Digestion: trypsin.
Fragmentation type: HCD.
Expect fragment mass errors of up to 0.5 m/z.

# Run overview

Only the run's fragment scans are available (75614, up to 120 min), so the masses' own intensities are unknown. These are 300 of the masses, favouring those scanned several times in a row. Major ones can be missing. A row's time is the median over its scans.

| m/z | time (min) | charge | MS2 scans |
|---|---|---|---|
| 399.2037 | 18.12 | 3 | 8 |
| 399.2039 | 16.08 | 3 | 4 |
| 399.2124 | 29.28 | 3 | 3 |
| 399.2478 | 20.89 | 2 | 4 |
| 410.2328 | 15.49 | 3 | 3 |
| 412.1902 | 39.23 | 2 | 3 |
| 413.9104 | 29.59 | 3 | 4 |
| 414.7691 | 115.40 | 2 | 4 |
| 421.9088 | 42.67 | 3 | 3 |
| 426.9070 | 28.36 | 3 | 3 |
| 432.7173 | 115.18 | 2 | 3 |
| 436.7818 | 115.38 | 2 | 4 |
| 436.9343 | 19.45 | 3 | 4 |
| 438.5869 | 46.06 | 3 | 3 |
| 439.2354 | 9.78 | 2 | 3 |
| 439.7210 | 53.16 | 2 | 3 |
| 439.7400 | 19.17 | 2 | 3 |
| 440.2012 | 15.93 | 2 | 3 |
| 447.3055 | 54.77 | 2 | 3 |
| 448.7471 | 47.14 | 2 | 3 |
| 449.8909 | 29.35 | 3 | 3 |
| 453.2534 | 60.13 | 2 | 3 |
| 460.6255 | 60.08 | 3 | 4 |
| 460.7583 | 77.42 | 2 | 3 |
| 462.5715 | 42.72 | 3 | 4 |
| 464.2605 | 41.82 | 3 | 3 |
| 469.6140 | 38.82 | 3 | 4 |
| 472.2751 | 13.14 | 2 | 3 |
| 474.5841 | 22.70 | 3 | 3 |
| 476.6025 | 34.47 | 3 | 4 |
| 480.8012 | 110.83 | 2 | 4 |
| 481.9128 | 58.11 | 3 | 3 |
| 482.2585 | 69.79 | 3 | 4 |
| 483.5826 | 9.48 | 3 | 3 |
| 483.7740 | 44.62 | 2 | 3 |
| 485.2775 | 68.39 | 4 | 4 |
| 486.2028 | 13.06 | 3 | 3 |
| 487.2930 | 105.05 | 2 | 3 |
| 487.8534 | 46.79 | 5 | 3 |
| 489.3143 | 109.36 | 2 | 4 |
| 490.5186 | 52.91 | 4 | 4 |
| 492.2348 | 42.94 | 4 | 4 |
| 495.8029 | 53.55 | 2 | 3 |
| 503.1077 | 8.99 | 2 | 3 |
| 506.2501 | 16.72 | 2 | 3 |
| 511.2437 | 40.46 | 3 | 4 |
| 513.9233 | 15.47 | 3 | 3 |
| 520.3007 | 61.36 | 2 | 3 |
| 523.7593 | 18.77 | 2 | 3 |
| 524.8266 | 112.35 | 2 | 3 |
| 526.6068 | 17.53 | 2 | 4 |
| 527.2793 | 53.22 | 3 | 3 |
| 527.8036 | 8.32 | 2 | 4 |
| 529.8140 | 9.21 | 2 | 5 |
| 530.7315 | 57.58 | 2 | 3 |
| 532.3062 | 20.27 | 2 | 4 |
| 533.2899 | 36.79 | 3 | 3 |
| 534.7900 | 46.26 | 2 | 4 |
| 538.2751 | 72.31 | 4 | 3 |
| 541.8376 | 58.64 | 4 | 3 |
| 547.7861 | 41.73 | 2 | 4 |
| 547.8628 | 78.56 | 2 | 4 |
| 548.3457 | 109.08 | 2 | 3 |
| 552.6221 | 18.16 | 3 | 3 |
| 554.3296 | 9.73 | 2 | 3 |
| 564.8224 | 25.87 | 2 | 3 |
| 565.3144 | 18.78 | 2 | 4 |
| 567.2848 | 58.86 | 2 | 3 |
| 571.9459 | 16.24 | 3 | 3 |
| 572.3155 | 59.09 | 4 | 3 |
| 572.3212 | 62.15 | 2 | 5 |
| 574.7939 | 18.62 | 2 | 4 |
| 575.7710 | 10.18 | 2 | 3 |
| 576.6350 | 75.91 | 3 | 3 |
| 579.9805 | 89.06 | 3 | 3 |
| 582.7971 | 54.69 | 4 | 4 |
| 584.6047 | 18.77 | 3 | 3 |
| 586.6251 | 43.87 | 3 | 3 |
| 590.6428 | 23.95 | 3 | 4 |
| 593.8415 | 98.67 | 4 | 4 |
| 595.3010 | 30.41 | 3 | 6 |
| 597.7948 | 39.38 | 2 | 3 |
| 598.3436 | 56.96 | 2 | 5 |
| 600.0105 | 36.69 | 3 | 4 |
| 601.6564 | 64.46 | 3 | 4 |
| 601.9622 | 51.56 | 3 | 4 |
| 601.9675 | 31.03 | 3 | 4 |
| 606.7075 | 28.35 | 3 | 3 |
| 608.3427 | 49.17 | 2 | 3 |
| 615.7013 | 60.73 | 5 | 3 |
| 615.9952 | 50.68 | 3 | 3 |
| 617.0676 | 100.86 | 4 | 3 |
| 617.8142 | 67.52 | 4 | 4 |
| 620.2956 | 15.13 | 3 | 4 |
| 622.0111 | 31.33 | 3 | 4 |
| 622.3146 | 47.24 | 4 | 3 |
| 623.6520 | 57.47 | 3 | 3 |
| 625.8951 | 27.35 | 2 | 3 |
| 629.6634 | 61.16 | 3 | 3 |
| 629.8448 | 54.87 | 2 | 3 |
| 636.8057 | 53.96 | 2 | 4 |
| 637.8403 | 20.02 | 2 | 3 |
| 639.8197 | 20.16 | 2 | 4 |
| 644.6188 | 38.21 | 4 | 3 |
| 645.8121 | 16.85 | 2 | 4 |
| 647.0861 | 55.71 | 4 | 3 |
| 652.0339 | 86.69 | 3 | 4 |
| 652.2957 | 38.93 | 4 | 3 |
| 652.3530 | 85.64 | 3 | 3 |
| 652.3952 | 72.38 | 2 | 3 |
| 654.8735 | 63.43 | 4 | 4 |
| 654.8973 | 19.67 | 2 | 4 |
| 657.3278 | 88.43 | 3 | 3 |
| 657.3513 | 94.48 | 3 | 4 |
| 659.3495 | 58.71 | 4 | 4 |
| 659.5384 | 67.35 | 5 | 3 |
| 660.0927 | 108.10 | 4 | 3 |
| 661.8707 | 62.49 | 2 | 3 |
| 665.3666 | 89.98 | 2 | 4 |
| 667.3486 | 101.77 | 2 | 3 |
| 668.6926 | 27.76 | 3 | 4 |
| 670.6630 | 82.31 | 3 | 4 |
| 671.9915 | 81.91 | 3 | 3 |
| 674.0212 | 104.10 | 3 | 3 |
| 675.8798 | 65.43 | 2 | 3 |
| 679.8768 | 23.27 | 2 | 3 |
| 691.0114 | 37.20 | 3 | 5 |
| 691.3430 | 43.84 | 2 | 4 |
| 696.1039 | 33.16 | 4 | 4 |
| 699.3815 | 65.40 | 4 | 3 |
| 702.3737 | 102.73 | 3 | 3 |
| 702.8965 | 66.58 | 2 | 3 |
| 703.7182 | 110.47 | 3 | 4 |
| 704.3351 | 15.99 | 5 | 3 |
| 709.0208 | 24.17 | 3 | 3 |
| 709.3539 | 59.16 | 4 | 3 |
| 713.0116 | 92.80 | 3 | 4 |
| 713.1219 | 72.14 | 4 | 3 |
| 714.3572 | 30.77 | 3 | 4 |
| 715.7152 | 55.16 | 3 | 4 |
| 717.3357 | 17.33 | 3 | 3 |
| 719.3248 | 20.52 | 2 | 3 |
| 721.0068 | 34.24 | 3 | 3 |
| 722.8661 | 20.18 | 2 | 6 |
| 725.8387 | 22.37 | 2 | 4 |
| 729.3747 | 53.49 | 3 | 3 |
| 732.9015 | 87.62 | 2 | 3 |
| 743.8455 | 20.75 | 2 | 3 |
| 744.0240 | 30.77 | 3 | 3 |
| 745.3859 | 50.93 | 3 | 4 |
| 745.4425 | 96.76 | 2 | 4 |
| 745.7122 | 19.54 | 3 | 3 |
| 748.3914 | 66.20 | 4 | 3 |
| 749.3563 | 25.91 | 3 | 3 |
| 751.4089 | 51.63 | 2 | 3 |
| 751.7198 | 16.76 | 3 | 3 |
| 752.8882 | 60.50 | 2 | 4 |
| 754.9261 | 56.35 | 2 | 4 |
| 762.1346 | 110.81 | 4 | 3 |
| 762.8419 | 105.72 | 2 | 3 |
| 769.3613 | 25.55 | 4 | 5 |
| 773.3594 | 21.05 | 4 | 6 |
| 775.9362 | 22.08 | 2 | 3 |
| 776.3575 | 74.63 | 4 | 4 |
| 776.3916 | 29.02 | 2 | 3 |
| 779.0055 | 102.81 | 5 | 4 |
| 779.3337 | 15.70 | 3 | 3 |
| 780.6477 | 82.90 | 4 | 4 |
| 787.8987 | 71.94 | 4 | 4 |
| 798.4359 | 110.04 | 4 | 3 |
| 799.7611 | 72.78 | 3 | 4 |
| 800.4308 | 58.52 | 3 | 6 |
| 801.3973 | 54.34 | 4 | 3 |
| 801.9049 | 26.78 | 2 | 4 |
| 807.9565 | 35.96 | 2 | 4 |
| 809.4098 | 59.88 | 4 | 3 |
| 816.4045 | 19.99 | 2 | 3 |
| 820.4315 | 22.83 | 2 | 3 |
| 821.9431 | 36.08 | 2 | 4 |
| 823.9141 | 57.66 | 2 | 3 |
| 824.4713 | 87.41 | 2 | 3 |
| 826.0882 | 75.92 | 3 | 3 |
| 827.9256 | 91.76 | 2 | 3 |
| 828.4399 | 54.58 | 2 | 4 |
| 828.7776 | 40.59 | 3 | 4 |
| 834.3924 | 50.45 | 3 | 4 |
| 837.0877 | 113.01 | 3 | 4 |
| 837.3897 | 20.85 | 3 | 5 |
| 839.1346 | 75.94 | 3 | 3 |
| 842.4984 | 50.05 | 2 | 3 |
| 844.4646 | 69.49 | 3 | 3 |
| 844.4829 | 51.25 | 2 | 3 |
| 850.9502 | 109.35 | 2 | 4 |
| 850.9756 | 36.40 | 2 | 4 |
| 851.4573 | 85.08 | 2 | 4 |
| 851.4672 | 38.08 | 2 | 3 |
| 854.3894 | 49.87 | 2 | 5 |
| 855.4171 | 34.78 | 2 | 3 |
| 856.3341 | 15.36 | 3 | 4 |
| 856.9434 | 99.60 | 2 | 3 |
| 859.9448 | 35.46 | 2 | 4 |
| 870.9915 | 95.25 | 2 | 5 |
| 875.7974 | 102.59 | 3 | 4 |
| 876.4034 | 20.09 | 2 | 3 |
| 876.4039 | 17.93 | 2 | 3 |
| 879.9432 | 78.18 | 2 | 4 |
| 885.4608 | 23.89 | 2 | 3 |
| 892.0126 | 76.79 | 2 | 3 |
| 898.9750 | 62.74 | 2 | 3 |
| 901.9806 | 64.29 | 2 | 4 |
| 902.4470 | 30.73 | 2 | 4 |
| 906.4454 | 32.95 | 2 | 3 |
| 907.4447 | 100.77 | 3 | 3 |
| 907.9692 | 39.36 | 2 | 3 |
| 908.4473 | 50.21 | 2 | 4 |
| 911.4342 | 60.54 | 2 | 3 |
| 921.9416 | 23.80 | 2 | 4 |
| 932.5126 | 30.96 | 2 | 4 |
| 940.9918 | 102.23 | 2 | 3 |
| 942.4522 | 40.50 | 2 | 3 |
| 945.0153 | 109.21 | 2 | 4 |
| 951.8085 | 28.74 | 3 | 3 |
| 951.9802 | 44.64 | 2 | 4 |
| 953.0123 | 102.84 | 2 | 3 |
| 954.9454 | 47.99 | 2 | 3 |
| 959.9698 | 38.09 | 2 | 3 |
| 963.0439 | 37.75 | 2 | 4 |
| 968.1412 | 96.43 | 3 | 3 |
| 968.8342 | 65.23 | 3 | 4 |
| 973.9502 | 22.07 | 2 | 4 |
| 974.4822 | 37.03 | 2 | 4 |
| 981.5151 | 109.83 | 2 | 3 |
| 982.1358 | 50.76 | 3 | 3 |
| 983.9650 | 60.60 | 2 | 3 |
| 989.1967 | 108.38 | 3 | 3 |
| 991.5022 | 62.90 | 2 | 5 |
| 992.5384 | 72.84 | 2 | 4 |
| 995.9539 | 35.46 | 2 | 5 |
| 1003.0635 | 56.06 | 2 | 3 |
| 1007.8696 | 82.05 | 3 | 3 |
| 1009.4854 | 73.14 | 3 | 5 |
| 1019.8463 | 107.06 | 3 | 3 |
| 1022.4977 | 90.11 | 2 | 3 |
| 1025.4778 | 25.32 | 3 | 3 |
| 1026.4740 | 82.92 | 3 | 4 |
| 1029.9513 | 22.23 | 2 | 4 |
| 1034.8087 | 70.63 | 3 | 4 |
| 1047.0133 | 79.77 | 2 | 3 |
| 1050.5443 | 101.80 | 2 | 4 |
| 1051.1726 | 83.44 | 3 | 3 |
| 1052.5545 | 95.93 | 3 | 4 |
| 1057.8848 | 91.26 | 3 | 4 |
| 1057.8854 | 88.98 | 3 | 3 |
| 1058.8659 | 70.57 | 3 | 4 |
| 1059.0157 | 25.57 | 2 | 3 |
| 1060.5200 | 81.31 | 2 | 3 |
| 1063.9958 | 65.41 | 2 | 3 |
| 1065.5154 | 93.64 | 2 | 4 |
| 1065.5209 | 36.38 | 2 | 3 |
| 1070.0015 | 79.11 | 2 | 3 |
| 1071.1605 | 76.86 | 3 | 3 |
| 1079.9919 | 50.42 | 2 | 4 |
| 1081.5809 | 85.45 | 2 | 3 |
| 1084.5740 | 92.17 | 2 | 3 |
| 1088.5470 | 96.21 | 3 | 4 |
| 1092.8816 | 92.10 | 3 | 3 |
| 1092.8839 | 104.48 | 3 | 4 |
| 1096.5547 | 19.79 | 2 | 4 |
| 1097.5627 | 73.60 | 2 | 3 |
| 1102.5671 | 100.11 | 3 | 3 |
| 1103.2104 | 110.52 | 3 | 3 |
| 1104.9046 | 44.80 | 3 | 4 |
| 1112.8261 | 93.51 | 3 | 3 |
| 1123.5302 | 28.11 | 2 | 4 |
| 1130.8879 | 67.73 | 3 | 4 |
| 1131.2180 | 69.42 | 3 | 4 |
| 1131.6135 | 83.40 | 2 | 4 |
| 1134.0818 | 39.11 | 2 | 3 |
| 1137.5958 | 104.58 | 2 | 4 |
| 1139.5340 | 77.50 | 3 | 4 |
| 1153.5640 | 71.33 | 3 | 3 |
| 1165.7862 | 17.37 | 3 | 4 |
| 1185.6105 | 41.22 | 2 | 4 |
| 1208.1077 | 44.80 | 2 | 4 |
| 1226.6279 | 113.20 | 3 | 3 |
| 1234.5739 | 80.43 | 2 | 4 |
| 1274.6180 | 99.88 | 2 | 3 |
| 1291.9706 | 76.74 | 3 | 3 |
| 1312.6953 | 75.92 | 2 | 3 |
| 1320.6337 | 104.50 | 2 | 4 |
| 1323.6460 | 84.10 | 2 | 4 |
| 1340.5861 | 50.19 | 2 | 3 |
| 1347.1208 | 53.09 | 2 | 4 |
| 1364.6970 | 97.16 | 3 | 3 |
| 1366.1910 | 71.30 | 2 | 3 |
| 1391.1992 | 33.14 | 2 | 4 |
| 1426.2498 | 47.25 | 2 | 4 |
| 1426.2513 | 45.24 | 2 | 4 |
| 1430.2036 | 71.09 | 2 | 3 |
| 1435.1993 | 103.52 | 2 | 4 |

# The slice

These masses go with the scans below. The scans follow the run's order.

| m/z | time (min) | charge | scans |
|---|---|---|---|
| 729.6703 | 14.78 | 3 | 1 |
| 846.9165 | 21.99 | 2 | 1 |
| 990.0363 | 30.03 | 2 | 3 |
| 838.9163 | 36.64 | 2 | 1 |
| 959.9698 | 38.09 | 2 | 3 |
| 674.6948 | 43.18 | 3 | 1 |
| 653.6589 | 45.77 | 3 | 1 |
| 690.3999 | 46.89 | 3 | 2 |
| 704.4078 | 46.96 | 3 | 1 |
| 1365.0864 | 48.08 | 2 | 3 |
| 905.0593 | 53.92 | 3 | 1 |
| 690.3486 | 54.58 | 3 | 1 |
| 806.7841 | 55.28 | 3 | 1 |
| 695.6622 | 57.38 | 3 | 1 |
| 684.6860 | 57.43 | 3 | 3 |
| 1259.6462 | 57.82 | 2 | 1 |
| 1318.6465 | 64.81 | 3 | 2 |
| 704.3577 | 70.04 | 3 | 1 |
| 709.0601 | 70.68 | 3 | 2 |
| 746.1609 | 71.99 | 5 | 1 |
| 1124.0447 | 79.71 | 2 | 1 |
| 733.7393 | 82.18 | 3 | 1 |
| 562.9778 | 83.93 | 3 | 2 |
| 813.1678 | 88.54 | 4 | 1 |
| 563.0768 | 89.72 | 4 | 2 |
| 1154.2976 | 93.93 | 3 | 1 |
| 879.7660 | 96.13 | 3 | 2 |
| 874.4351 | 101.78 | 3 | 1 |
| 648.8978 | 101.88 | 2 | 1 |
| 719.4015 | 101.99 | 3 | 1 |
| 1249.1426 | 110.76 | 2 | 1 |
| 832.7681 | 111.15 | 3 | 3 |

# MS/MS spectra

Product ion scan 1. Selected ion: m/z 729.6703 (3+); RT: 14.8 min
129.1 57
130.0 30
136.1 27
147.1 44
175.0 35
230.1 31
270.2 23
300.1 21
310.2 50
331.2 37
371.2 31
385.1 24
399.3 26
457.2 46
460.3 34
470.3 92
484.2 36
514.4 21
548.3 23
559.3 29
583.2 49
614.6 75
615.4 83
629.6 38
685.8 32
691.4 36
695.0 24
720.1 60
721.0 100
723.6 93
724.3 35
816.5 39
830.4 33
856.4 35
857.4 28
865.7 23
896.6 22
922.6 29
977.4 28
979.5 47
Fragment annotation: 129.1 -> y1-H2O, 310.2 -> y2, 979.5 -> y17^2+, 457.2 -> y3, 147.1 -> y1, 816.5 -> b15^2+, 691.4 -> y18^3+, 856.4 -> y7, 830.4 -> y14^2+, 371.2 -> y6^2+, 230.1 -> b2, 922.6 -> y16^2+, 136.1 -> immonium Y, 865.7 -> b16^2+
Putative peptide: DNNGKVREDSDTDGQVFYK
P(correct): 0.99
Other possibilities: none

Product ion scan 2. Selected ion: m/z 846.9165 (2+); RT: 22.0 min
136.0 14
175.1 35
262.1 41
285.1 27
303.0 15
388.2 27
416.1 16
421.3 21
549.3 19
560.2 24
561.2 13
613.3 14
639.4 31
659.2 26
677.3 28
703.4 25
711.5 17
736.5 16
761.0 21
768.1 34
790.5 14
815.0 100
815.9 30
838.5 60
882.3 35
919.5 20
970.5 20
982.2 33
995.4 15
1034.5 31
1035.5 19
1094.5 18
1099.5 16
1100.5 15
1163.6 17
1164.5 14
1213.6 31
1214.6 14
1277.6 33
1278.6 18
Fragment annotation: 175.1 -> y1, 768.1 -> y13^2+, 1277.6 -> y10, 1034.5 -> y8, 639.4 -> y10^2+, 677.3 -> y5, 388.2 -> a5, 285.1 -> b4-H2O, 659.2 -> b7, 421.3 -> y3, 919.5 -> y7, 549.3 -> y4, 1035.5 -> y8 iso1, 1278.6 -> y10 iso1, 1163.6 -> y9, 416.1 -> b5, 303.0 -> b4, 790.5 -> y6, 1164.5 -> y9 iso1
Putative peptide: ASSGLNEDEIQKM(+15.99)VR
P(correct): 0.99
Other possibilities: none

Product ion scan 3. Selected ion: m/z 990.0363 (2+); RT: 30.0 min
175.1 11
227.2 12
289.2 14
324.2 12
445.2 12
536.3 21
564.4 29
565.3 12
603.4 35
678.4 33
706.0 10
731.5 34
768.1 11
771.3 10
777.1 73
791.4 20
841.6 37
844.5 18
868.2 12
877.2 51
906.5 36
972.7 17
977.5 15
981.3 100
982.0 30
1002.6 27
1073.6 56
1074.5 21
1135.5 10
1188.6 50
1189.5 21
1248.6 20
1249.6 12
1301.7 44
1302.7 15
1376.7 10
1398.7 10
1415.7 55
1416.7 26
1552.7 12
Fragment annotation: 981.3 -> precursor-H2O^2+, 777.1 -> y16^2+, 1073.6 -> y12, 1415.7 -> y15, 877.2 -> y18^2+, 1188.6 -> y13, 1301.7 -> y14, 841.6 -> y17^2+, 906.5 -> b8, 603.4 -> y7, 731.5 -> y8, 678.4 -> b6, 564.4 -> b5, 1002.6 -> y11, 536.3 -> a5, 1189.5 -> y13 iso1, 1074.5 -> y12 iso1, 1248.6 -> b12, 791.4 -> b7, 844.5 -> y9, 977.5 -> b9, 1302.7 -> y14 iso1, 289.2 -> y3, 1249.6 -> b12 iso1, 445.2 -> y5, 868.2 -> y18-H2O^2+, 565.3 -> b5 iso1, 1552.7 -> y16, 227.2 -> b2, 768.1 -> b15^2+ or y16-H2O^2+, 175.1 -> y1, 1135.5 -> b11, 1398.7 -> y15-NH3, 1376.7 -> b13
Putative peptide: LLAEHNLDASAIKGTGVGGR
P(correct): 0.99
Other possibilities: none

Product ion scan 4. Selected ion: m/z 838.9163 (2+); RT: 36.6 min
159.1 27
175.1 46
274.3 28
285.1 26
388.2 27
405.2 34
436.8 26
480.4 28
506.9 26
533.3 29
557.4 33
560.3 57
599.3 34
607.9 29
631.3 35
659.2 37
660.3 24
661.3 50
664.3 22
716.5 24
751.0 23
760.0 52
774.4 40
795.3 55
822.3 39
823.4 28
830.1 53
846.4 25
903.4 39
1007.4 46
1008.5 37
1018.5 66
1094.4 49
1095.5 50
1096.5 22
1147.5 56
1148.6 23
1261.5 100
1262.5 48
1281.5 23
Compared with scan 2, the neutral mass is about 16.00 Da lighter. Shared peaks include that scan's b7 and y1. Shifted by that mass: that scan's y3 to 405.2, y4 to 533.3, y5 to 661.3, y6 to 774.4, y7 to 903.4.
Fragment annotation: 1261.5 -> y10, 1018.5 -> y8, 1147.5 -> y9, 830.1 -> precursor-H2O^2+, 760.0 -> y13^2+, 661.3 -> y5, 1262.5 -> y10 iso1, 175.1 -> y1, 774.4 -> y6, 903.4 -> y7, 659.2 -> b7, 631.3 -> y10^2+, 405.2 -> y3, 533.3 -> y4, 274.3 -> y2, 388.2 -> a5 or y3-NH3, 159.1 -> b2, 285.1 -> b4-H2O, 716.5 -> y12^2+, 751.0 -> y13-H2O^2+, 1148.6 -> y9 iso1
Putative peptide: ASSGLNEDEIQKMVR
P(correct): 0.99
Other possibilities: none

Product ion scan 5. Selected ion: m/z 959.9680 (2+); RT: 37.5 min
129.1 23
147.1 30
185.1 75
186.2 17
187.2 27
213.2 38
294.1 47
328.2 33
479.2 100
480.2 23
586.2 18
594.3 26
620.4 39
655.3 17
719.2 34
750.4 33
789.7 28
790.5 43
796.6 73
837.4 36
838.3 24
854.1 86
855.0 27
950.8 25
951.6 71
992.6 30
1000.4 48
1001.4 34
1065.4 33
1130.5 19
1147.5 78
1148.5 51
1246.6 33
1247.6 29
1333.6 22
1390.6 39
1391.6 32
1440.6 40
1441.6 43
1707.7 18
Fragment annotation: 479.2 -> y4, 854.1 -> y15^2+, 1147.5 -> y9, 185.1 -> a2, 796.6 -> y14^2+, 1148.5 -> y9 iso1, 1000.4 -> y8, 294.1 -> y2, 1441.6 -> b13 iso1, 1440.6 -> b13, 1390.6 -> y12, 213.2 -> b2, 837.4 -> y7, 1001.4 -> y8 iso1, 750.4 -> y6, 1246.6 -> y10, 1065.4 -> b10-NH3, 328.2 -> b3, 1391.6 -> y12 iso1, 147.1 -> y1, 1247.6 -> y10 iso1, 594.3 -> y5, 950.8 -> precursor-H2O^2+, 838.3 -> y7 iso1, 480.2 -> y4 iso1, 129.1 -> y1-H2O, 1333.6 -> y11, 1130.5 -> y9-NH3, 586.2 -> b6, 655.3 -> b7-H2O
Putative peptide: LVDSNGSVFYSRN(+0.98)GQFK
P(correct): 0.95
Other possibilities: none

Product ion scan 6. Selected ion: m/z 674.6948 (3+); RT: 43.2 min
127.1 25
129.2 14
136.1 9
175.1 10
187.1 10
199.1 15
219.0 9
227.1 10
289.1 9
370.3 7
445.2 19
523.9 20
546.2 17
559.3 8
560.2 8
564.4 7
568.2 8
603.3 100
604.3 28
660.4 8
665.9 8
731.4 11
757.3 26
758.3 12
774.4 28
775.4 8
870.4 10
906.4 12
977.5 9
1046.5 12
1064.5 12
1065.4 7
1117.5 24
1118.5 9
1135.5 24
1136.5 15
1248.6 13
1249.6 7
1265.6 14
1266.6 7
Compared with scan 3, the neutral mass is about 43.00 Da heavier. Recurring here: that scan's b8, b9, b11, b12, y1, y3, y5 and y7. Shifted by that mass: that scan's y8 to 774.4.
Fragment annotation: 603.3 -> y7, 774.4 -> y8, 604.3 -> y7 iso1, 757.3 -> y8-NH3, 1135.5 -> b11, 1117.5 -> b11-H2O, 445.2 -> y5, 546.2 -> y6, 199.1 -> a2, 1136.5 -> b11 iso1, 1248.6 -> b12, 1046.5 -> b10-H2O, 906.4 -> b8, 758.3 -> y8-NH3 iso1, 1064.5 -> b10, 175.1 -> y1, 227.1 -> b2, 870.4 -> y9-NH3, 289.1 -> y3, 1118.5 -> b11-H2O iso1, 977.5 -> b9, 660.4 -> b6-H2O, 775.4 -> y8 iso1, 568.2 -> b11^2+, 1249.6 -> b12 iso1, 370.3 -> y4-H2O, 1065.4 -> b10 iso1, 564.4 -> b5
Putative peptide: LLAEHNLDASAIK(+43.01)GTGVGGR
P(correct): 0.90
Other possibilities: none

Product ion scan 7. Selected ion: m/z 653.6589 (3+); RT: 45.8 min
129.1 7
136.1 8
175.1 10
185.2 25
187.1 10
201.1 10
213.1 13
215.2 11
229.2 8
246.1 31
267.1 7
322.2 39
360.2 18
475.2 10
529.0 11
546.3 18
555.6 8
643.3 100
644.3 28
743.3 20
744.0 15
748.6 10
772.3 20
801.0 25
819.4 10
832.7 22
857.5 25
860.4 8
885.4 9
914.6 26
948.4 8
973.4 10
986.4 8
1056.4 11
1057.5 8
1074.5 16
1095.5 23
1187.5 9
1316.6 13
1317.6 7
Fragment annotation: 643.3 -> y6, 322.2 -> y6^2+, 246.1 -> y2 or b2, 644.3 -> y6 iso1, 914.6 -> y16^2+, 857.5 -> y15^2+ or b15^2+, 801.0 -> y14^2+, 772.3 -> y7, 743.3 -> y13^2+ or b13^2+, 360.2 -> y3, 546.3 -> y5, 1074.5 -> b9, 1316.6 -> b11, 1056.4 -> b9-H2O, 973.4 -> b8, 475.2 -> y4, 175.1 -> y1, 1187.5 -> b10, 885.4 -> y8, 860.4 -> b7, 1057.5 -> b9-H2O iso1, 986.4 -> y9, 1317.6 -> b11 iso1
Putative peptide: MNIDTREITLEPADNAR
P(correct): 0.99
Other possibilities: none

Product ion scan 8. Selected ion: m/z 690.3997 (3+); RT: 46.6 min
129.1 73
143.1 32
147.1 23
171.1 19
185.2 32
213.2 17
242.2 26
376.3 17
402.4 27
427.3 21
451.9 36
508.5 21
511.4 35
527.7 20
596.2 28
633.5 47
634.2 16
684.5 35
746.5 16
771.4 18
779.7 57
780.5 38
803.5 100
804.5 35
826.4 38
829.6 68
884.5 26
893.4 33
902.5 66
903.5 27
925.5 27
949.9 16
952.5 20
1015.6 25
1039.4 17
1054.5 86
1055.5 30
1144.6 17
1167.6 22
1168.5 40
Fragment annotation: 803.5 -> y7, 1054.5 -> b10, 129.1 -> y1-H2O, 829.6 -> y15^2+, 902.5 -> y8, 779.7 -> y14^2+, 633.5 -> y5 or b12^2+, 826.4 -> b8, 451.9 -> y8^2+, 684.5 -> precursor-H2O^3+, 804.5 -> y7 iso1, 511.4 -> b5, 893.4 -> y16^2+, 143.1 -> a2, 1055.5 -> b10 iso1, 596.2 -> y16^3+, 402.4 -> y7^2+, 903.5 -> y8 iso1, 925.5 -> b9, 884.5 -> y8-H2O or y16-H2O^2+, 1015.6 -> y9, 147.1 -> y1, 1167.6 -> b11, 508.5 -> y9^2+, 527.7 -> b10^2+, 171.1 -> b2, 376.3 -> y3, 1144.6 -> y10, 746.5 -> y6, 949.9 -> y17^2+
Putative peptide: GIIKVGEEVEIVGIKETQK
P(correct): 0.99
Other possibilities: none

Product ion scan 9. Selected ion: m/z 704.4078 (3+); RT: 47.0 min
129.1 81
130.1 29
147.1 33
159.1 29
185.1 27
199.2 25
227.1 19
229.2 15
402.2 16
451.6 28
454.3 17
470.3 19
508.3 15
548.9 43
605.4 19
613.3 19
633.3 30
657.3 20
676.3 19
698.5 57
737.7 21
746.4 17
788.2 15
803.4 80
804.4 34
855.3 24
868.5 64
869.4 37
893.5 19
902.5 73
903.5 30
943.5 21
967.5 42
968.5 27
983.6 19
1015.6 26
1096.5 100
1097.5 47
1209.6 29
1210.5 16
Fragment annotation: 1096.5 -> b10, 129.1 -> y1-H2O, 803.4 -> y7, 902.5 -> y8, 868.5 -> b8 or b16^2+, 698.5 -> precursor-H2O^3+, 1097.5 -> b10 iso1, 548.9 -> b10^2+, 967.5 -> b9, 804.4 -> y7 iso1, 147.1 -> y1, 633.3 -> y5, 903.5 -> y8 iso1, 1209.6 -> b11, 968.5 -> b9 iso1, 185.1 -> a2, 1015.6 -> y9, 613.3 -> y11-H2O^2+ or b17^3+, 893.5 -> y16^2+, 605.4 -> b11^2+, 454.3 -> b4, 746.4 -> y6, 402.2 -> y7^2+, 1210.5 -> b11 iso1, 508.3 -> y9^2+
Putative peptide: (+42.01)-GIIKVGEEVEIVGIKETQK
P(correct): 0.45
Other possibilities: none

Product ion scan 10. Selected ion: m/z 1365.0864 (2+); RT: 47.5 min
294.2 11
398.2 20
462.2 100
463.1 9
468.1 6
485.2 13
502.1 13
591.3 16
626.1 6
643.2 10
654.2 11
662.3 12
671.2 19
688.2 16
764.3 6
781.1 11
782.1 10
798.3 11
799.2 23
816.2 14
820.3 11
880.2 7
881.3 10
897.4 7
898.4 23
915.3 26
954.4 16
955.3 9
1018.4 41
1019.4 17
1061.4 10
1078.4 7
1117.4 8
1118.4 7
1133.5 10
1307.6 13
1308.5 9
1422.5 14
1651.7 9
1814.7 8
Fragment annotation: 462.2 -> y4, 1018.4 -> y10, 915.3 -> b8, 799.2 -> b7-NH3, 898.4 -> b8-NH3, 671.2 -> b6-NH3, 1019.4 -> y10 iso1, 688.2 -> b6, 591.3 -> y5, 816.2 -> b7, 1422.5 -> y14 or b12, 485.2 -> b5-NH3, 502.1 -> b5, 1307.6 -> b11 or y13, 662.3 -> y6, 294.2 -> y2, 654.2 -> y13^2+, 798.3 -> b7-H2O, 820.3 -> y8, 1061.4 -> b9-NH3, 1133.5 -> y11, 463.1 -> y4 iso1, 1651.7 -> y16, 1814.7 -> y17, 1078.4 -> b9, 897.4 -> b8-H2O
Putative peptide: TGDNNWQVYTQDSSDPTGTAEPAM(+15.99)K
P(correct): 0.99
Other possibilities: none

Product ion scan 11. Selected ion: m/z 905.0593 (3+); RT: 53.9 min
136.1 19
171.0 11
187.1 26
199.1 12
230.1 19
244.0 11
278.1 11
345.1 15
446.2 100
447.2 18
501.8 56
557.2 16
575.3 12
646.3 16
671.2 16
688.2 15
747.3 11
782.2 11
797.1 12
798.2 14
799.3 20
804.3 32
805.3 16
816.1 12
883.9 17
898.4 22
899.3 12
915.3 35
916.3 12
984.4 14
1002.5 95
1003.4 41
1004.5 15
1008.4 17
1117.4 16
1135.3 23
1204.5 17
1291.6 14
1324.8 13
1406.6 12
Relative to scan 10, the neutral mass is about 16.00 Da lighter. Recurring here: that scan's b6, b7 and b8. Shifted by that mass: that scan's y2 to 278.1, y4 to 446.2, y5 to 575.3, y8 to 804.3, y10 to 1002.5.
Fragment annotation: 446.2 -> y4, 1002.5 -> y10, 501.8 -> y10^2+, 1003.4 -> y10 iso1, 915.3 -> b8, 804.3 -> y8, 799.3 -> b7-NH3 or b14^2+, 136.1 -> immonium Y, 447.2 -> y4 iso1, 1204.5 -> y12, 805.3 -> y8 iso1, 646.3 -> y6 or y13^2+, 671.2 -> b6-NH3, 1117.4 -> y11, 557.2 -> y5-H2O, 688.2 -> b6, 984.4 -> y10-H2O, 1291.6 -> y13, 798.2 -> b7-H2O, 1406.6 -> y14, 816.1 -> b7, 575.3 -> y5, 916.3 -> b8 iso1, 747.3 -> y7, 278.1 -> y2
Putative peptide: TGDNNWQVYTQDSSDPTGTAEPAMK
P(correct): 0.99
Other possibilities: none

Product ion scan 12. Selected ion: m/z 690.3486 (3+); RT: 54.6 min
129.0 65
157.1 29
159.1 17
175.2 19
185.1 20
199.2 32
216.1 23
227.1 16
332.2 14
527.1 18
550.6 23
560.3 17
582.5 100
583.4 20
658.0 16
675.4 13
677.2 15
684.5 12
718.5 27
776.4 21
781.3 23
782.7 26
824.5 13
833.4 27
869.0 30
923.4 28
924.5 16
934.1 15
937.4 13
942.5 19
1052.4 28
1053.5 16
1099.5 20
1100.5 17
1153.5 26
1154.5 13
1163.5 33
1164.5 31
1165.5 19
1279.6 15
Fragment annotation: 869.0 -> y16^2+, 157.1 -> a2 or y1-H2O, 923.4 -> y8, 1052.4 -> y9, 833.4 -> y15^2+, 718.5 -> y13^2+, 782.7 -> y14^2+, 776.4 -> y7, 185.1 -> b2, 175.2 -> y1, 942.5 -> y17^2+, 527.1 -> y9^2+, 560.3 -> y5, 924.5 -> y8 iso1, 1053.5 -> y9 iso1, 1279.6 -> y11, 332.2 -> b3, 675.4 -> y6, 824.5 -> y15-H2O^2+
Putative peptide: ALM(+15.99)ATEGVNIEFTDSGIKR isolated at M+1
P(correct): 0.90
Other possibilities: none

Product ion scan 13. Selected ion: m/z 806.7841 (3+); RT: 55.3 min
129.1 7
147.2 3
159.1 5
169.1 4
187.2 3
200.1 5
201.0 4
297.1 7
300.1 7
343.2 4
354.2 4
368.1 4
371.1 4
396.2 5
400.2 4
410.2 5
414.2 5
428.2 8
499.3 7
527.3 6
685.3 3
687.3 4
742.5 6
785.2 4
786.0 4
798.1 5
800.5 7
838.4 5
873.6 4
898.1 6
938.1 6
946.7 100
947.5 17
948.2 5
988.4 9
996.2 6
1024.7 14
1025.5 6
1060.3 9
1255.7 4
Fragment annotation: 946.7 -> y17^2+, 1024.7 -> y19^2+, 1060.3 -> y20^2+, 300.1 -> b3, 800.5 -> y7, 129.1 -> y1-H2O, 996.2 -> y18^2+, 527.3 -> b6, 898.1 -> y16^2+, 159.1 -> a2, 410.2 -> b5-H2O, 200.1 -> y2-H2O, 169.1 -> b2-H2O, 1255.7 -> y11, 343.2 -> a4, 371.1 -> b4, 400.2 -> a5, 147.2 -> y1, 187.2 -> b2
Putative peptide: ADIAGVPAQINIAEVRKPELDAK
P(correct): 0.99
Other possibilities: none

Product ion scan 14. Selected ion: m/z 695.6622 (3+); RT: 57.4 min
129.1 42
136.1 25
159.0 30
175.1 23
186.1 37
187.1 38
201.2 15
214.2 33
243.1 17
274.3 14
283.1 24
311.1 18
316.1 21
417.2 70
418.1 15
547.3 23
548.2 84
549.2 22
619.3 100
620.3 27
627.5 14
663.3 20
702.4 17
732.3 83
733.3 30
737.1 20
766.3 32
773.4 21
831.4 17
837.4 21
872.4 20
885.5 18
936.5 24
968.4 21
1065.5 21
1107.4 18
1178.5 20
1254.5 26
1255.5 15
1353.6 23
Fragment annotation: 619.3 -> y6, 548.2 -> y5, 732.3 -> y7, 417.2 -> y4, 187.1 -> b2, 214.2 -> y2-H2O, 159.0 -> a2, 733.3 -> y7 iso1, 620.3 -> y6 iso1, 1254.5 -> b12, 1353.6 -> b13, 547.3 -> y10^2+, 175.1 -> y1, 549.2 -> y5 iso1, 316.1 -> b3, 1107.4 -> b11, 885.5 -> y17^2+, 831.4 -> y8, 418.1 -> y4 iso1, 1255.5 -> b12 iso1
Putative peptide: GEEFEGGKASDFVLAMGQGR
P(correct): 0.99
Other possibilities: none

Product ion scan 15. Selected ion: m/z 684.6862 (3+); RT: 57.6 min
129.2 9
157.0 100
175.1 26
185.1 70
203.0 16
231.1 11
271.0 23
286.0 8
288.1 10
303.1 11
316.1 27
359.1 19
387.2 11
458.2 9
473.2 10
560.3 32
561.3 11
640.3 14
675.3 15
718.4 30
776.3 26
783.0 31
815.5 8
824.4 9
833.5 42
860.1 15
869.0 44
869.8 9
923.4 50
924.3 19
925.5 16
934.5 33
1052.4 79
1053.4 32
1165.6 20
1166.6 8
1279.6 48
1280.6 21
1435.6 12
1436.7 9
Fragment annotation: 157.0 -> a2 or y1-H2O, 1052.4 -> y9, 185.1 -> b2, 923.4 -> y8, 1279.6 -> y11, 869.0 -> y16^2+, 833.5 -> y15^2+, 934.5 -> y17^2+, 560.3 -> y5, 1053.4 -> y9 iso1, 783.0 -> y14^2+, 718.4 -> y13^2+, 316.1 -> b3, 776.3 -> y7, 175.1 -> y1, 1280.6 -> y11 iso1, 1165.6 -> y10, 359.1 -> a4, 924.3 -> y8 iso1, 675.3 -> y6, 860.1 -> y16-H2O^2+, 640.3 -> y11^2+, 1435.6 -> y13, 387.2 -> b4, 561.3 -> y5 iso1, 303.1 -> y2, 288.1 -> a3, 473.2 -> y4, 824.4 -> y15-H2O^2+, 1436.7 -> y13 iso1, 1166.6 -> y10 iso1
Putative peptide: ALMATEGVNIEFTDSGIKR
P(correct): 0.99
Other possibilities: none

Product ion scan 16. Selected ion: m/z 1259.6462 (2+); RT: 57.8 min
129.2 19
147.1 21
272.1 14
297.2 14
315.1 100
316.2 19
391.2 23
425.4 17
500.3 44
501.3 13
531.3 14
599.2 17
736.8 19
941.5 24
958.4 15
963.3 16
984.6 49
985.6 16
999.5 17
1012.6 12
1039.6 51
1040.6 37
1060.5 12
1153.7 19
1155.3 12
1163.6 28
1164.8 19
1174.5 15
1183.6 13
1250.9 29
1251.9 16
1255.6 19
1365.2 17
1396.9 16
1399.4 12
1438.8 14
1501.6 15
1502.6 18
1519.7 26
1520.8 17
Fragment annotation: 315.1 -> y3, 500.3 -> y5, 1250.9 -> precursor-H2O^2+, 1519.7 -> b14, 941.5 -> b9, 147.1 -> y1, 1502.6 -> b14-NH3, 1520.8 -> b14 iso1, 599.2 -> y6, 999.5 -> y10, 1501.6 -> b14-H2O, 297.2 -> y3-H2O, 531.3 -> b5, 501.3 -> y5 iso1, 1012.6 -> b10
Putative peptide: GDRTTPSIIAYTQDGETLVGQPAK
P(correct): 0.90
Other possibilities: none

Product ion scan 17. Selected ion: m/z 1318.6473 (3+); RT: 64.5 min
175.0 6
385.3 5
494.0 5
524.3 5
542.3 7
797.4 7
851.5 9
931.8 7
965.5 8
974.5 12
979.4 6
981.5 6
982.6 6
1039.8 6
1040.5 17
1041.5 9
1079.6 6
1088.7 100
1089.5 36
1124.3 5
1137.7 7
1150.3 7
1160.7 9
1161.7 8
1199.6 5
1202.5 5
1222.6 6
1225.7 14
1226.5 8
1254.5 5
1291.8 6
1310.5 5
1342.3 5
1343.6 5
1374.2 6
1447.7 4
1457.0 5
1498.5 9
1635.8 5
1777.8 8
Fragment annotation: 1088.7 -> y19^2+, 851.5 -> y7, 1777.8 -> b17, 979.4 -> y8, 1079.6 -> y19-H2O^2+, 981.5 -> b9, 1291.8 -> b25-H2O^2+, 175.0 -> y1, 1039.8 -> y18^2+, 385.3 -> y3, 1199.6 -> b23-H2O^2+, 494.0 -> b5
Putative peptide: YTAGTPYKVPPTQSNTAPPPYSPSPNPYQTAMYPIR isolated at M+1
P(correct): 0.60
Other possibilities: YTAGTPYKVPPTQSNTAPPPYSPSPN(+0.98)PYQTAMYPIR, probability 0.20
Either deamidation, or the instrument picked a heavier isotope.

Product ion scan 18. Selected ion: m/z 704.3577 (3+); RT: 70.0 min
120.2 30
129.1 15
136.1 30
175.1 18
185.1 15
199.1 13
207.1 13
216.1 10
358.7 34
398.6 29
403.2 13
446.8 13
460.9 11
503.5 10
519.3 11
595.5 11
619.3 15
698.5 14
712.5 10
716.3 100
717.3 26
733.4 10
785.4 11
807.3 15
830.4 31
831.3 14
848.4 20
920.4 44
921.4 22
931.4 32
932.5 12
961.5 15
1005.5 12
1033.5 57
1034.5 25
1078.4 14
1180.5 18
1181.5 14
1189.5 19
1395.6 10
Fragment annotation: 716.3 -> y6, 1033.5 -> b9, 920.4 -> b8, 358.7 -> y6^2+, 931.4 -> y8, 830.4 -> y7, 120.2 -> immonium F, 136.1 -> immonium Y, 717.3 -> y6 iso1, 1034.5 -> b9 iso1, 921.4 -> b8 iso1, 175.1 -> y1, 1180.5 -> b10, 619.3 -> y5, 807.3 -> b7, 1078.4 -> y9, 831.3 -> y7 iso1, 1181.5 -> b10 iso1, 403.2 -> y3, 207.1 -> a2, 932.5 -> y8 iso1, 460.9 -> b8^2+, 1395.6 -> b12
Putative peptide: YAGERVMLLFTNPTDVER
P(correct): 0.99
Other possibilities: none

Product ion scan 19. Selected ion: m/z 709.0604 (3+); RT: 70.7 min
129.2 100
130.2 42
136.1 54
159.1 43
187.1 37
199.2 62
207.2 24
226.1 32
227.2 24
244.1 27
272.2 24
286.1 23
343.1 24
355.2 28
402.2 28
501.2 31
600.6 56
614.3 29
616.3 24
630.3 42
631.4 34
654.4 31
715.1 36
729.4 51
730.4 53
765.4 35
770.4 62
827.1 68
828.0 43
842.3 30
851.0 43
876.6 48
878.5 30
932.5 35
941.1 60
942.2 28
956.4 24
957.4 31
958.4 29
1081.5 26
Fragment annotation: 129.2 -> y1-H2O, 600.6 -> y16^3+ or y5, 729.4 -> y6, 851.0 -> y15^2+, 654.4 -> b6, 957.4 -> y8, 842.3 -> b8, 614.3 -> y10^2+
Putative peptide: LPDVTKTSGLRPMEPKDIK
P(correct): 0.40
Other possibilities: none

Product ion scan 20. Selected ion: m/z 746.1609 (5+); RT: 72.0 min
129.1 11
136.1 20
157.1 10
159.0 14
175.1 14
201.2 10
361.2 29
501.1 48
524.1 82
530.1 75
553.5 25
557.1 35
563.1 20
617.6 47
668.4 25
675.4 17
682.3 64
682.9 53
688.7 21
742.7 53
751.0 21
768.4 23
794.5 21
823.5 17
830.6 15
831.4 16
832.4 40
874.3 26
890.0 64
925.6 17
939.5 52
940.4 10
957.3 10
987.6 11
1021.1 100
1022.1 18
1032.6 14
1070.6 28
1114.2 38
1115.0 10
Fragment annotation: 1021.1 -> y16^2+, 682.3 -> b6, 890.0 -> y14^2+, 742.7 -> precursor-H2O^5+, 939.5 -> y15^2+, 617.6 -> b16^3+, 832.4 -> y13^2+, 1114.2 -> y18^2+, 361.2 -> y3, 1070.6 -> y17^2+, 553.5 -> b5, 768.4 -> y12^2+, 794.5 -> b14^2+, 751.0 -> b13^2+, 563.1 -> b15^3+, 136.1 -> immonium Y, 925.6 -> b16^2+ or y23^3+, 175.1 -> y1, 159.0 -> immonium W, 1032.6 -> b18^2+, 157.1 -> a2 or y1-H2O
Putative peptide: ALRPDEDRLSPLHSVYVDQWDWERVMGDGER
P(correct): 0.90
Other possibilities: none

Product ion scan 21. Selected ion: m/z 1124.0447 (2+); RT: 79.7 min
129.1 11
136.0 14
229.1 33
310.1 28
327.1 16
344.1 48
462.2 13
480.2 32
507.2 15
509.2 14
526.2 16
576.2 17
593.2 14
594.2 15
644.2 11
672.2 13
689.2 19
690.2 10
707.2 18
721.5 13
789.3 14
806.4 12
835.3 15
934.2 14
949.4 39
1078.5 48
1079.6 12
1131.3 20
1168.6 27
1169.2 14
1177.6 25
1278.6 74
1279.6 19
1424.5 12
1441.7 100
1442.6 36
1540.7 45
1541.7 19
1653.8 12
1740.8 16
Fragment annotation: 1441.7 -> y12, 1278.6 -> y11, 1078.5 -> y9, 344.1 -> b3, 1540.7 -> y13, 949.4 -> y8, 1442.6 -> y12 iso1, 229.1 -> b2, 480.2 -> y4, 310.1 -> y2, 1177.6 -> y10, 1541.7 -> y13 iso1, 1279.6 -> y11 iso1, 689.2 -> b6-H2O, 707.2 -> b6, 576.2 -> b5-H2O or y5-NH3, 327.1 -> b3-NH3, 1740.8 -> y15, 594.2 -> b5, 507.2 -> b4, 835.3 -> y7, 593.2 -> y5, 789.3 -> b7-NH3, 136.0 -> immonium Y, 721.5 -> y6 or y12^2+, 462.2 -> y4-H2O, 806.4 -> b7, 1079.6 -> y9 iso1, 1653.8 -> y14, 129.1 -> y1-H2O
Putative peptide: NNDYSLVYTVENNQLGLYK
P(correct): 0.90
Other possibilities: none

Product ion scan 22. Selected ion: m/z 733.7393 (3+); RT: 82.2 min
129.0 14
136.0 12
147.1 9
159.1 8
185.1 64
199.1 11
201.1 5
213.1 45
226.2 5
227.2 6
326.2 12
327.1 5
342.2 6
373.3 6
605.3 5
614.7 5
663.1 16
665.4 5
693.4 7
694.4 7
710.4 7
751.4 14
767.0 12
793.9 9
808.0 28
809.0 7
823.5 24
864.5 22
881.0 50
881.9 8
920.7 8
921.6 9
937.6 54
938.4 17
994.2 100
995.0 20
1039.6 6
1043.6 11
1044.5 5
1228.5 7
Fragment annotation: 994.2 -> y17^2+, 185.1 -> a2, 937.6 -> y16^2+, 881.0 -> y15^2+, 213.1 -> b2, 823.5 -> y14^2+, 663.1 -> y17^3+, 129.0 -> y1-H2O, 326.2 -> b3, 136.0 -> immonium Y, 767.0 -> y13^2+, 1043.6 -> y18^2+, 147.1 -> y1, 710.4 -> y12^2+, 373.3 -> y3, 665.4 -> y5
Putative peptide: LVILDILSRDDSHGYELIK
P(correct): 0.99
Other possibilities: none

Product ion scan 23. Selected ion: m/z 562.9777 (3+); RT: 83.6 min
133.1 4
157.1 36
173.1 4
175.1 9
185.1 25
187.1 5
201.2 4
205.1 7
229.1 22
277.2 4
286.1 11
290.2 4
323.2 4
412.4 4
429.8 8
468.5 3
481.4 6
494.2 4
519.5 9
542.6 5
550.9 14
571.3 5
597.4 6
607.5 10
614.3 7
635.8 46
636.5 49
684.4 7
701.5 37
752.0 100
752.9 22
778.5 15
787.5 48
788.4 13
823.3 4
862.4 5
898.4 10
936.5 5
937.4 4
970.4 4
Fragment annotation: 752.0 -> y13^2+, 787.5 -> y14^2+, 635.8 -> y11^2+, 701.5 -> y12^2+, 157.1 -> a2 or y2-H2O, 185.1 -> b2, 778.5 -> y14-H2O^2+, 550.9 -> y9^2+, 286.1 -> b3, 607.5 -> y10^2+, 175.1 -> y2, 429.8 -> y7^2+, 614.3 -> y5, 597.4 -> y5-NH3, 494.2 -> y8^2+
Putative peptide: LATMGLIEMIPWRGV
P(correct): 0.90
Other possibilities: none

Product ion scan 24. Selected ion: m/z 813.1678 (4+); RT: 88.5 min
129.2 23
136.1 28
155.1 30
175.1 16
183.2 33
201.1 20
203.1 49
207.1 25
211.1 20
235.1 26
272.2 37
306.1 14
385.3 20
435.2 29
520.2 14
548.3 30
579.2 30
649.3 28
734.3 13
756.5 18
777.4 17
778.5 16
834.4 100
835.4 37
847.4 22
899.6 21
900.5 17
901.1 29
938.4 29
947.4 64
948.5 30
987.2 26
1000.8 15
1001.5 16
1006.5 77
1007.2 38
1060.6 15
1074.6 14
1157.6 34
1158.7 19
Fragment annotation: 834.4 -> y7, 947.4 -> y8, 272.2 -> y2, 835.4 -> y7 iso1, 1157.6 -> y10, 548.3 -> y4 or b5, 579.2 -> y10^2+, 948.5 -> y8 iso1, 435.2 -> b4, 649.3 -> y5, 136.1 -> immonium Y, 235.1 -> b2, 207.1 -> a2, 847.4 -> b7, 385.3 -> y3, 1158.7 -> y10 iso1, 777.4 -> y6, 175.1 -> y1, 1060.6 -> y9, 306.1 -> b3, 734.3 -> b6
Putative peptide: AYAEIWLDQEKVATTDEEPILGQTYLPR
P(correct): 0.90
Other possibilities: none

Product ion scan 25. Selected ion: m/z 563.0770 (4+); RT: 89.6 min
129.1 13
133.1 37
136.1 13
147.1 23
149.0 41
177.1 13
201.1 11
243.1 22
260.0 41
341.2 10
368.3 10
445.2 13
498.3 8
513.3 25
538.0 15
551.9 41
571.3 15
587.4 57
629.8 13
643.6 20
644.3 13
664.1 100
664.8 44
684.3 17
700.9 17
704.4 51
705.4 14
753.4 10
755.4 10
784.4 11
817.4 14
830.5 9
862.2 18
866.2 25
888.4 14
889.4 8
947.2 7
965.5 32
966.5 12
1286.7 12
Fragment annotation: 664.1 -> y18^3+ or b18^3+, 704.4 -> y6, 260.0 -> b2 or y2, 513.3 -> y9^2+, 147.1 -> y1, 243.1 -> y2-NH3 or b2-NH3, 862.2 -> y15^2+, 817.4 -> y7, 705.4 -> y6 iso1, 888.4 -> y8, 136.1 -> immonium Y, 755.4 -> y13^2+, 889.4 -> y8 iso1, 947.2 -> y17^2+
Putative peptide: MQPGITLRDLVHAIPLYAIK
P(correct): 0.99
Other possibilities: none

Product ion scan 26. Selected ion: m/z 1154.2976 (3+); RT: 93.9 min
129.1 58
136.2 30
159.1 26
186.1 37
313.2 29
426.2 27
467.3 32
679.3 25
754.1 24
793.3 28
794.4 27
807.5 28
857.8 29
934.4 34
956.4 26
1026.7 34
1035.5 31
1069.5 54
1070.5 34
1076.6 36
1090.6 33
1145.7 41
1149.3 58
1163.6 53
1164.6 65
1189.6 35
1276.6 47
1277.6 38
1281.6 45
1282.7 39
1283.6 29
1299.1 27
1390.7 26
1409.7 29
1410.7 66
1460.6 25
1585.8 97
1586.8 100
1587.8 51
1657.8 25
Fragment annotation: 1586.8 -> y16 iso1, 1585.8 -> y16, 1069.5 -> b9, 1163.6 -> y12, 1276.6 -> y13, 1281.6 -> b11, 1282.7 -> b11 iso1, 1277.6 -> y13 iso1, 186.1 -> b2, 934.4 -> y10, 1070.5 -> b9 iso1, 1026.7 -> y21^2+, 1090.6 -> y22^2+, 1035.5 -> y11, 857.8 -> y17^2+, 1409.7 -> b12, 793.3 -> y16^2+, 1299.1 -> b24-NH3^2+ or b24-H2O^2+, 956.4 -> b8, 159.1 -> immonium W, 754.1 -> b13^2+
Putative peptide: NAIDWLSRLPDQPLAGKPVLIQTSSMGVIGGAR
P(correct): 0.90
Other possibilities: none

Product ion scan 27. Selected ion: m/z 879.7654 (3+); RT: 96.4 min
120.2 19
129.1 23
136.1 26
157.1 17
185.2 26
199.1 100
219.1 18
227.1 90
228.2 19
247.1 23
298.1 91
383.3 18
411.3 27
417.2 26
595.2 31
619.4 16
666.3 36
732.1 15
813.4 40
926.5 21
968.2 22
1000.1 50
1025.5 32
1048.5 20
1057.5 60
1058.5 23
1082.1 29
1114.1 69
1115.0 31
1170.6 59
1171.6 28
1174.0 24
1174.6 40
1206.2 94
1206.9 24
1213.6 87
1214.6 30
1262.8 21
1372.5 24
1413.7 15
Fragment annotation: 199.1 -> a2, 1206.2 -> y22^2+, 298.1 -> b3, 227.1 -> b2, 1114.1 -> y20^2+, 1057.5 -> b10 or y19^2+, 1170.6 -> y10 or y21^2+, 1000.1 -> y18^2+, 813.4 -> y7, 666.3 -> y6, 595.2 -> y5, 411.3 -> b4, 136.1 -> immonium Y, 1372.5 -> y12, 926.5 -> y8, 1262.8 -> y23^2+, 1048.5 -> y19-H2O^2+, 120.2 -> immonium F, 383.3 -> a4, 157.1 -> y1-H2O
Putative peptide: ILALIDGM(+15.99)VDHASDDELFASGYLR
P(correct): 0.98
Other possibilities: none

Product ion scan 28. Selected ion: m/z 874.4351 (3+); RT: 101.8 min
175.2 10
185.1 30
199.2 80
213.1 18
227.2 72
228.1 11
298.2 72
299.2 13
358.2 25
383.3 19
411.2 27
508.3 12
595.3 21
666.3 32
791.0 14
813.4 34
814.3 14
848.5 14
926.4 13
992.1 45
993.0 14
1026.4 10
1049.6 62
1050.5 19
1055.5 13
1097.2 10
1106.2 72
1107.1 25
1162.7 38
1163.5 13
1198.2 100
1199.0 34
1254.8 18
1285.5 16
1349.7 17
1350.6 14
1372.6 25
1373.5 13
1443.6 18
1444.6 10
Compared with scan 27, the neutral mass is about 15.99 Da lighter. Shared peaks include that scan's b2, b3, b4, y5, y6, y7, y8 and y12. Shifted by that mass, divided by the ion's charge: that scan's y18^2+ to 992.1, y20^2+ to 1106.2, y22^2+ to 1198.2, y23^2+ to 1254.8.
Fragment annotation: 1198.2 -> y22^2+, 199.2 -> a2, 298.2 -> b3, 227.2 -> b2, 1106.2 -> y20^2+, 1049.6 -> y19^2+, 992.1 -> y18^2+, 1162.7 -> y21^2+, 813.4 -> y7, 666.3 -> y6, 411.2 -> b4, 1372.6 -> y12, 595.3 -> y5, 383.3 -> a4, 1443.6 -> y13, 1254.8 -> y23^2+, 1285.5 -> y11, 848.5 -> y15^2+ or b16^2+, 791.0 -> y14^2+, 814.3 -> y7 iso1, 1373.5 -> y12 iso1, 926.4 -> y8, 1055.5 -> y9, 508.3 -> y4, 175.2 -> y1, 1097.2 -> y20-H2O^2+, 1444.6 -> y13 iso1
Putative peptide: ILALIDGMVDHASDDELFASGYLR
P(correct): 0.99
Other possibilities: none

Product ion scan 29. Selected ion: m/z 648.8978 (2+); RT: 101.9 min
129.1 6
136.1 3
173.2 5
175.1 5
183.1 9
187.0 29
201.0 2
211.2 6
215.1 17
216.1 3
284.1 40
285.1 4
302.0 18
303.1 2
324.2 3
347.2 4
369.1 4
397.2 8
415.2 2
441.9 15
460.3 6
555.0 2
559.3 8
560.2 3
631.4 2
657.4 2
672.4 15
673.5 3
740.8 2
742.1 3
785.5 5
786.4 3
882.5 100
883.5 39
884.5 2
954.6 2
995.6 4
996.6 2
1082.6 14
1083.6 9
Fragment annotation: 882.5 -> y8, 284.1 -> b3-H2O, 883.5 -> y8 iso1, 187.0 -> a2, 302.0 -> b3, 215.1 -> b2, 441.9 -> y8^2+, 672.4 -> y6, 1082.6 -> y10, 1083.6 -> y10 iso1, 397.2 -> b4-H2O, 559.3 -> y5, 460.3 -> y4, 785.5 -> y7, 175.1 -> y1, 347.2 -> y3, 995.6 -> y9, 673.5 -> y6 iso1, 786.4 -> y7 iso1, 560.2 -> y5 iso1, 996.6 -> y9 iso1, 415.2 -> b4
Putative peptide: DVSLPILVLTAR
P(correct): 0.99
Other possibilities: none

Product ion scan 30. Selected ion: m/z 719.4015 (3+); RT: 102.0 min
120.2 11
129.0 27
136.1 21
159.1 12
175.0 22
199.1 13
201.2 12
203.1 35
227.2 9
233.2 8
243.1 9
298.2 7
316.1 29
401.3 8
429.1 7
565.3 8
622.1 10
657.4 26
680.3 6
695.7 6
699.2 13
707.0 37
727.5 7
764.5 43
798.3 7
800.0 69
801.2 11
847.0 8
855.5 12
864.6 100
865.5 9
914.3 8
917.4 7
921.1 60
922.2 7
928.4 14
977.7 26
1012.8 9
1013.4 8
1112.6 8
Fragment annotation: 864.6 -> y15^2+, 800.0 -> y14^2+, 921.1 -> y16^2+, 764.5 -> y13^2+, 707.0 -> y12^2+, 203.1 -> b2, 316.1 -> b3, 657.4 -> y11^2+, 977.7 -> y17^2+, 175.0 -> y1 or a2, 855.5 -> y15-H2O^2+, 120.2 -> immonium F, 622.1 -> y10^2+, 1013.4 -> y18^2+, 914.3 -> b9, 1112.6 -> y9-NH3, 565.3 -> y9^2+, 298.2 -> b3-H2O, 429.1 -> b4
Putative peptide: MALLEADVALPVVREFINR
P(correct): 0.99
Other possibilities: none

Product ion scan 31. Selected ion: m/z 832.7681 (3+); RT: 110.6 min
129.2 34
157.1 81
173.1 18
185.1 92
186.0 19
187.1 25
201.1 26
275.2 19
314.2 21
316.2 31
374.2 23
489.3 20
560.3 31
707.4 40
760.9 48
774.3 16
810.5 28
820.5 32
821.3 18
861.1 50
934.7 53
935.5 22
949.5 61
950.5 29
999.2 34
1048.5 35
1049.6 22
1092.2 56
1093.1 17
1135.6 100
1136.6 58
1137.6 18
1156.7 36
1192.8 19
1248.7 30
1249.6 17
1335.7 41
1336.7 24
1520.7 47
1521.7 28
Fragment annotation: 1135.6 -> y10, 185.1 -> b2, 157.1 -> a2, 949.5 -> y8, 1136.6 -> y10 iso1, 1092.2 -> y20^2+, 934.7 -> y17^2+, 861.1 -> y16^2+, 760.9 -> y14^2+, 1520.7 -> y14, 1335.7 -> y12, 707.4 -> y6, 1156.7 -> y21^2+, 1048.5 -> y9, 999.2 -> y18^2+, 820.5 -> y7, 560.3 -> y5, 1248.7 -> y11, 950.5 -> y8 iso1, 1521.7 -> y14 iso1, 810.5 -> y15^2+, 1336.7 -> y12 iso1, 374.2 -> y3, 1049.6 -> y9 iso1, 314.2 -> b3, 489.3 -> y4, 275.2 -> y2, 821.3 -> y7 iso1, 1249.6 -> y11 iso1, 774.3 -> b15^2+
Putative peptide: LAEGEEFTVGQSISVELFADVKK
P(correct): 0.99
Other possibilities: none

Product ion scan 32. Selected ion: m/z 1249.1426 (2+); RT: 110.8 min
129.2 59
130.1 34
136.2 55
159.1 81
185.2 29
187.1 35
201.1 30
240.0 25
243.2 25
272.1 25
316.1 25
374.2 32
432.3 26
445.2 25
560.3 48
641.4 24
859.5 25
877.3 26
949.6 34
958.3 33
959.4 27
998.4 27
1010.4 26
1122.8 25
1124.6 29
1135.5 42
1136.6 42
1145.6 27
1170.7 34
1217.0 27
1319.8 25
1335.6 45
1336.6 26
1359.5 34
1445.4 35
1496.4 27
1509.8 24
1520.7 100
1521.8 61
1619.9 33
Fragment annotation: 1520.7 -> y14, 1521.8 -> y14 iso1, 560.3 -> y5, 1335.6 -> y12, 1135.5 -> y10, 949.6 -> y8, 1619.9 -> y15, 374.2 -> y3, 185.2 -> b2, 1336.6 -> y12 iso1, 877.3 -> b8, 859.5 -> b8-H2O
Putative peptide: LAEGEEFTVGQSISVELFADVKK isolated at M+1
P(correct): 0.75
Other possibilities: LAEGEEFTVGQ(+0.98)SISVELFADVKK, probability 0.15
Either deamidation, or the instrument picked a heavier isotope.

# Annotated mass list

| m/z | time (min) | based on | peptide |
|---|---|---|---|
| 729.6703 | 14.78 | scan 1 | DNNGKVREDSDTDGQVFYK |
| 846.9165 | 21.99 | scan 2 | ASSGLNEDEIQKM(+15.99)VR |
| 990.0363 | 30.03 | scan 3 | LLAEHNLDASAIKGTGVGGR |
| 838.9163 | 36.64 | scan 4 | ASSGLNEDEIQKMVR |
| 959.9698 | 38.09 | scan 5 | LVDSNGSVFYSRN(+0.98)GQFK |
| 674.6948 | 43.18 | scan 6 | LLAEHNLDASAIK(+43.01)GTGVGGR |
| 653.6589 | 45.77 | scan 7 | MNIDTREITLEPADNAR |
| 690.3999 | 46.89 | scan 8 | GIIKVGEEVEIVGIKETQK |
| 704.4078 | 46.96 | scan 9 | (+42.01)-GIIKVGEEVEIVGIKETQK (only a guess) |
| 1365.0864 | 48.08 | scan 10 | TGDNNWQVYTQDSSDPTGTAEPAM(+15.99)K |
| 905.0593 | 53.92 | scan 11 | TGDNNWQVYTQDSSDPTGTAEPAMK |
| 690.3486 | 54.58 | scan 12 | ALM(+15.99)ATEGVNIEFTDSGIKR isolated at M+1 |
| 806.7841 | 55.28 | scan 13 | ADIAGVPAQINIAEVRKPELDAK |
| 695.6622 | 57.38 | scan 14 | GEEFEGGKASDFVLAMGQGR |
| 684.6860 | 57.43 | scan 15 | ALMATEGVNIEFTDSGIKR |
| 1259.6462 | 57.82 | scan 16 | GDRTTPSIIAYTQDGETLVGQPAK |
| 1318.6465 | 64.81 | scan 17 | YTAGTPYKVPPTQSNTAPPPYSPSPNPYQTAMYPIR isolated at M+1 (uncertain) |
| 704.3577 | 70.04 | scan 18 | YAGERVMLLFTNPTDVER |
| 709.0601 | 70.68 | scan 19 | LPDVTKTSGLRPMEPKDIK (only a guess) |
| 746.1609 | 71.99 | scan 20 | ALRPDEDRLSPLHSVYVDQWDWERVMGDGER |
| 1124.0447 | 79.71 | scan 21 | NNDYSLVYTVENNQLGLYK |
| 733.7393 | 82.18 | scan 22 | LVILDILSRDDSHGYELIK |
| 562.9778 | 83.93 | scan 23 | LATMGLIEMIPWRGV |
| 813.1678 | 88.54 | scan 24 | AYAEIWLDQEKVATTDEEPILGQTYLPR |
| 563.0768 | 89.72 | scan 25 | MQPGITLRDLVHAIPLYAIK |
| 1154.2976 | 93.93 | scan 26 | NAIDWLSRLPDQPLAGKPVLIQTSSMGVIGGAR |
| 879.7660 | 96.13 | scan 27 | ILALIDGM(+15.99)VDHASDDELFASGYLR |
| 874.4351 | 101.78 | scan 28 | ILALIDGMVDHASDDELFASGYLR |
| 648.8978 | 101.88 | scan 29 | DVSLPILVLTAR |
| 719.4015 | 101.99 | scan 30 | MALLEADVALPVVREFINR |
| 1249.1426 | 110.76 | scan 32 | LAEGEEFTVGQSISVELFADVKK isolated at M+1 (uncertain) |
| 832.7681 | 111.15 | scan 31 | LAEGEEFTVGQSISVELFADVKK |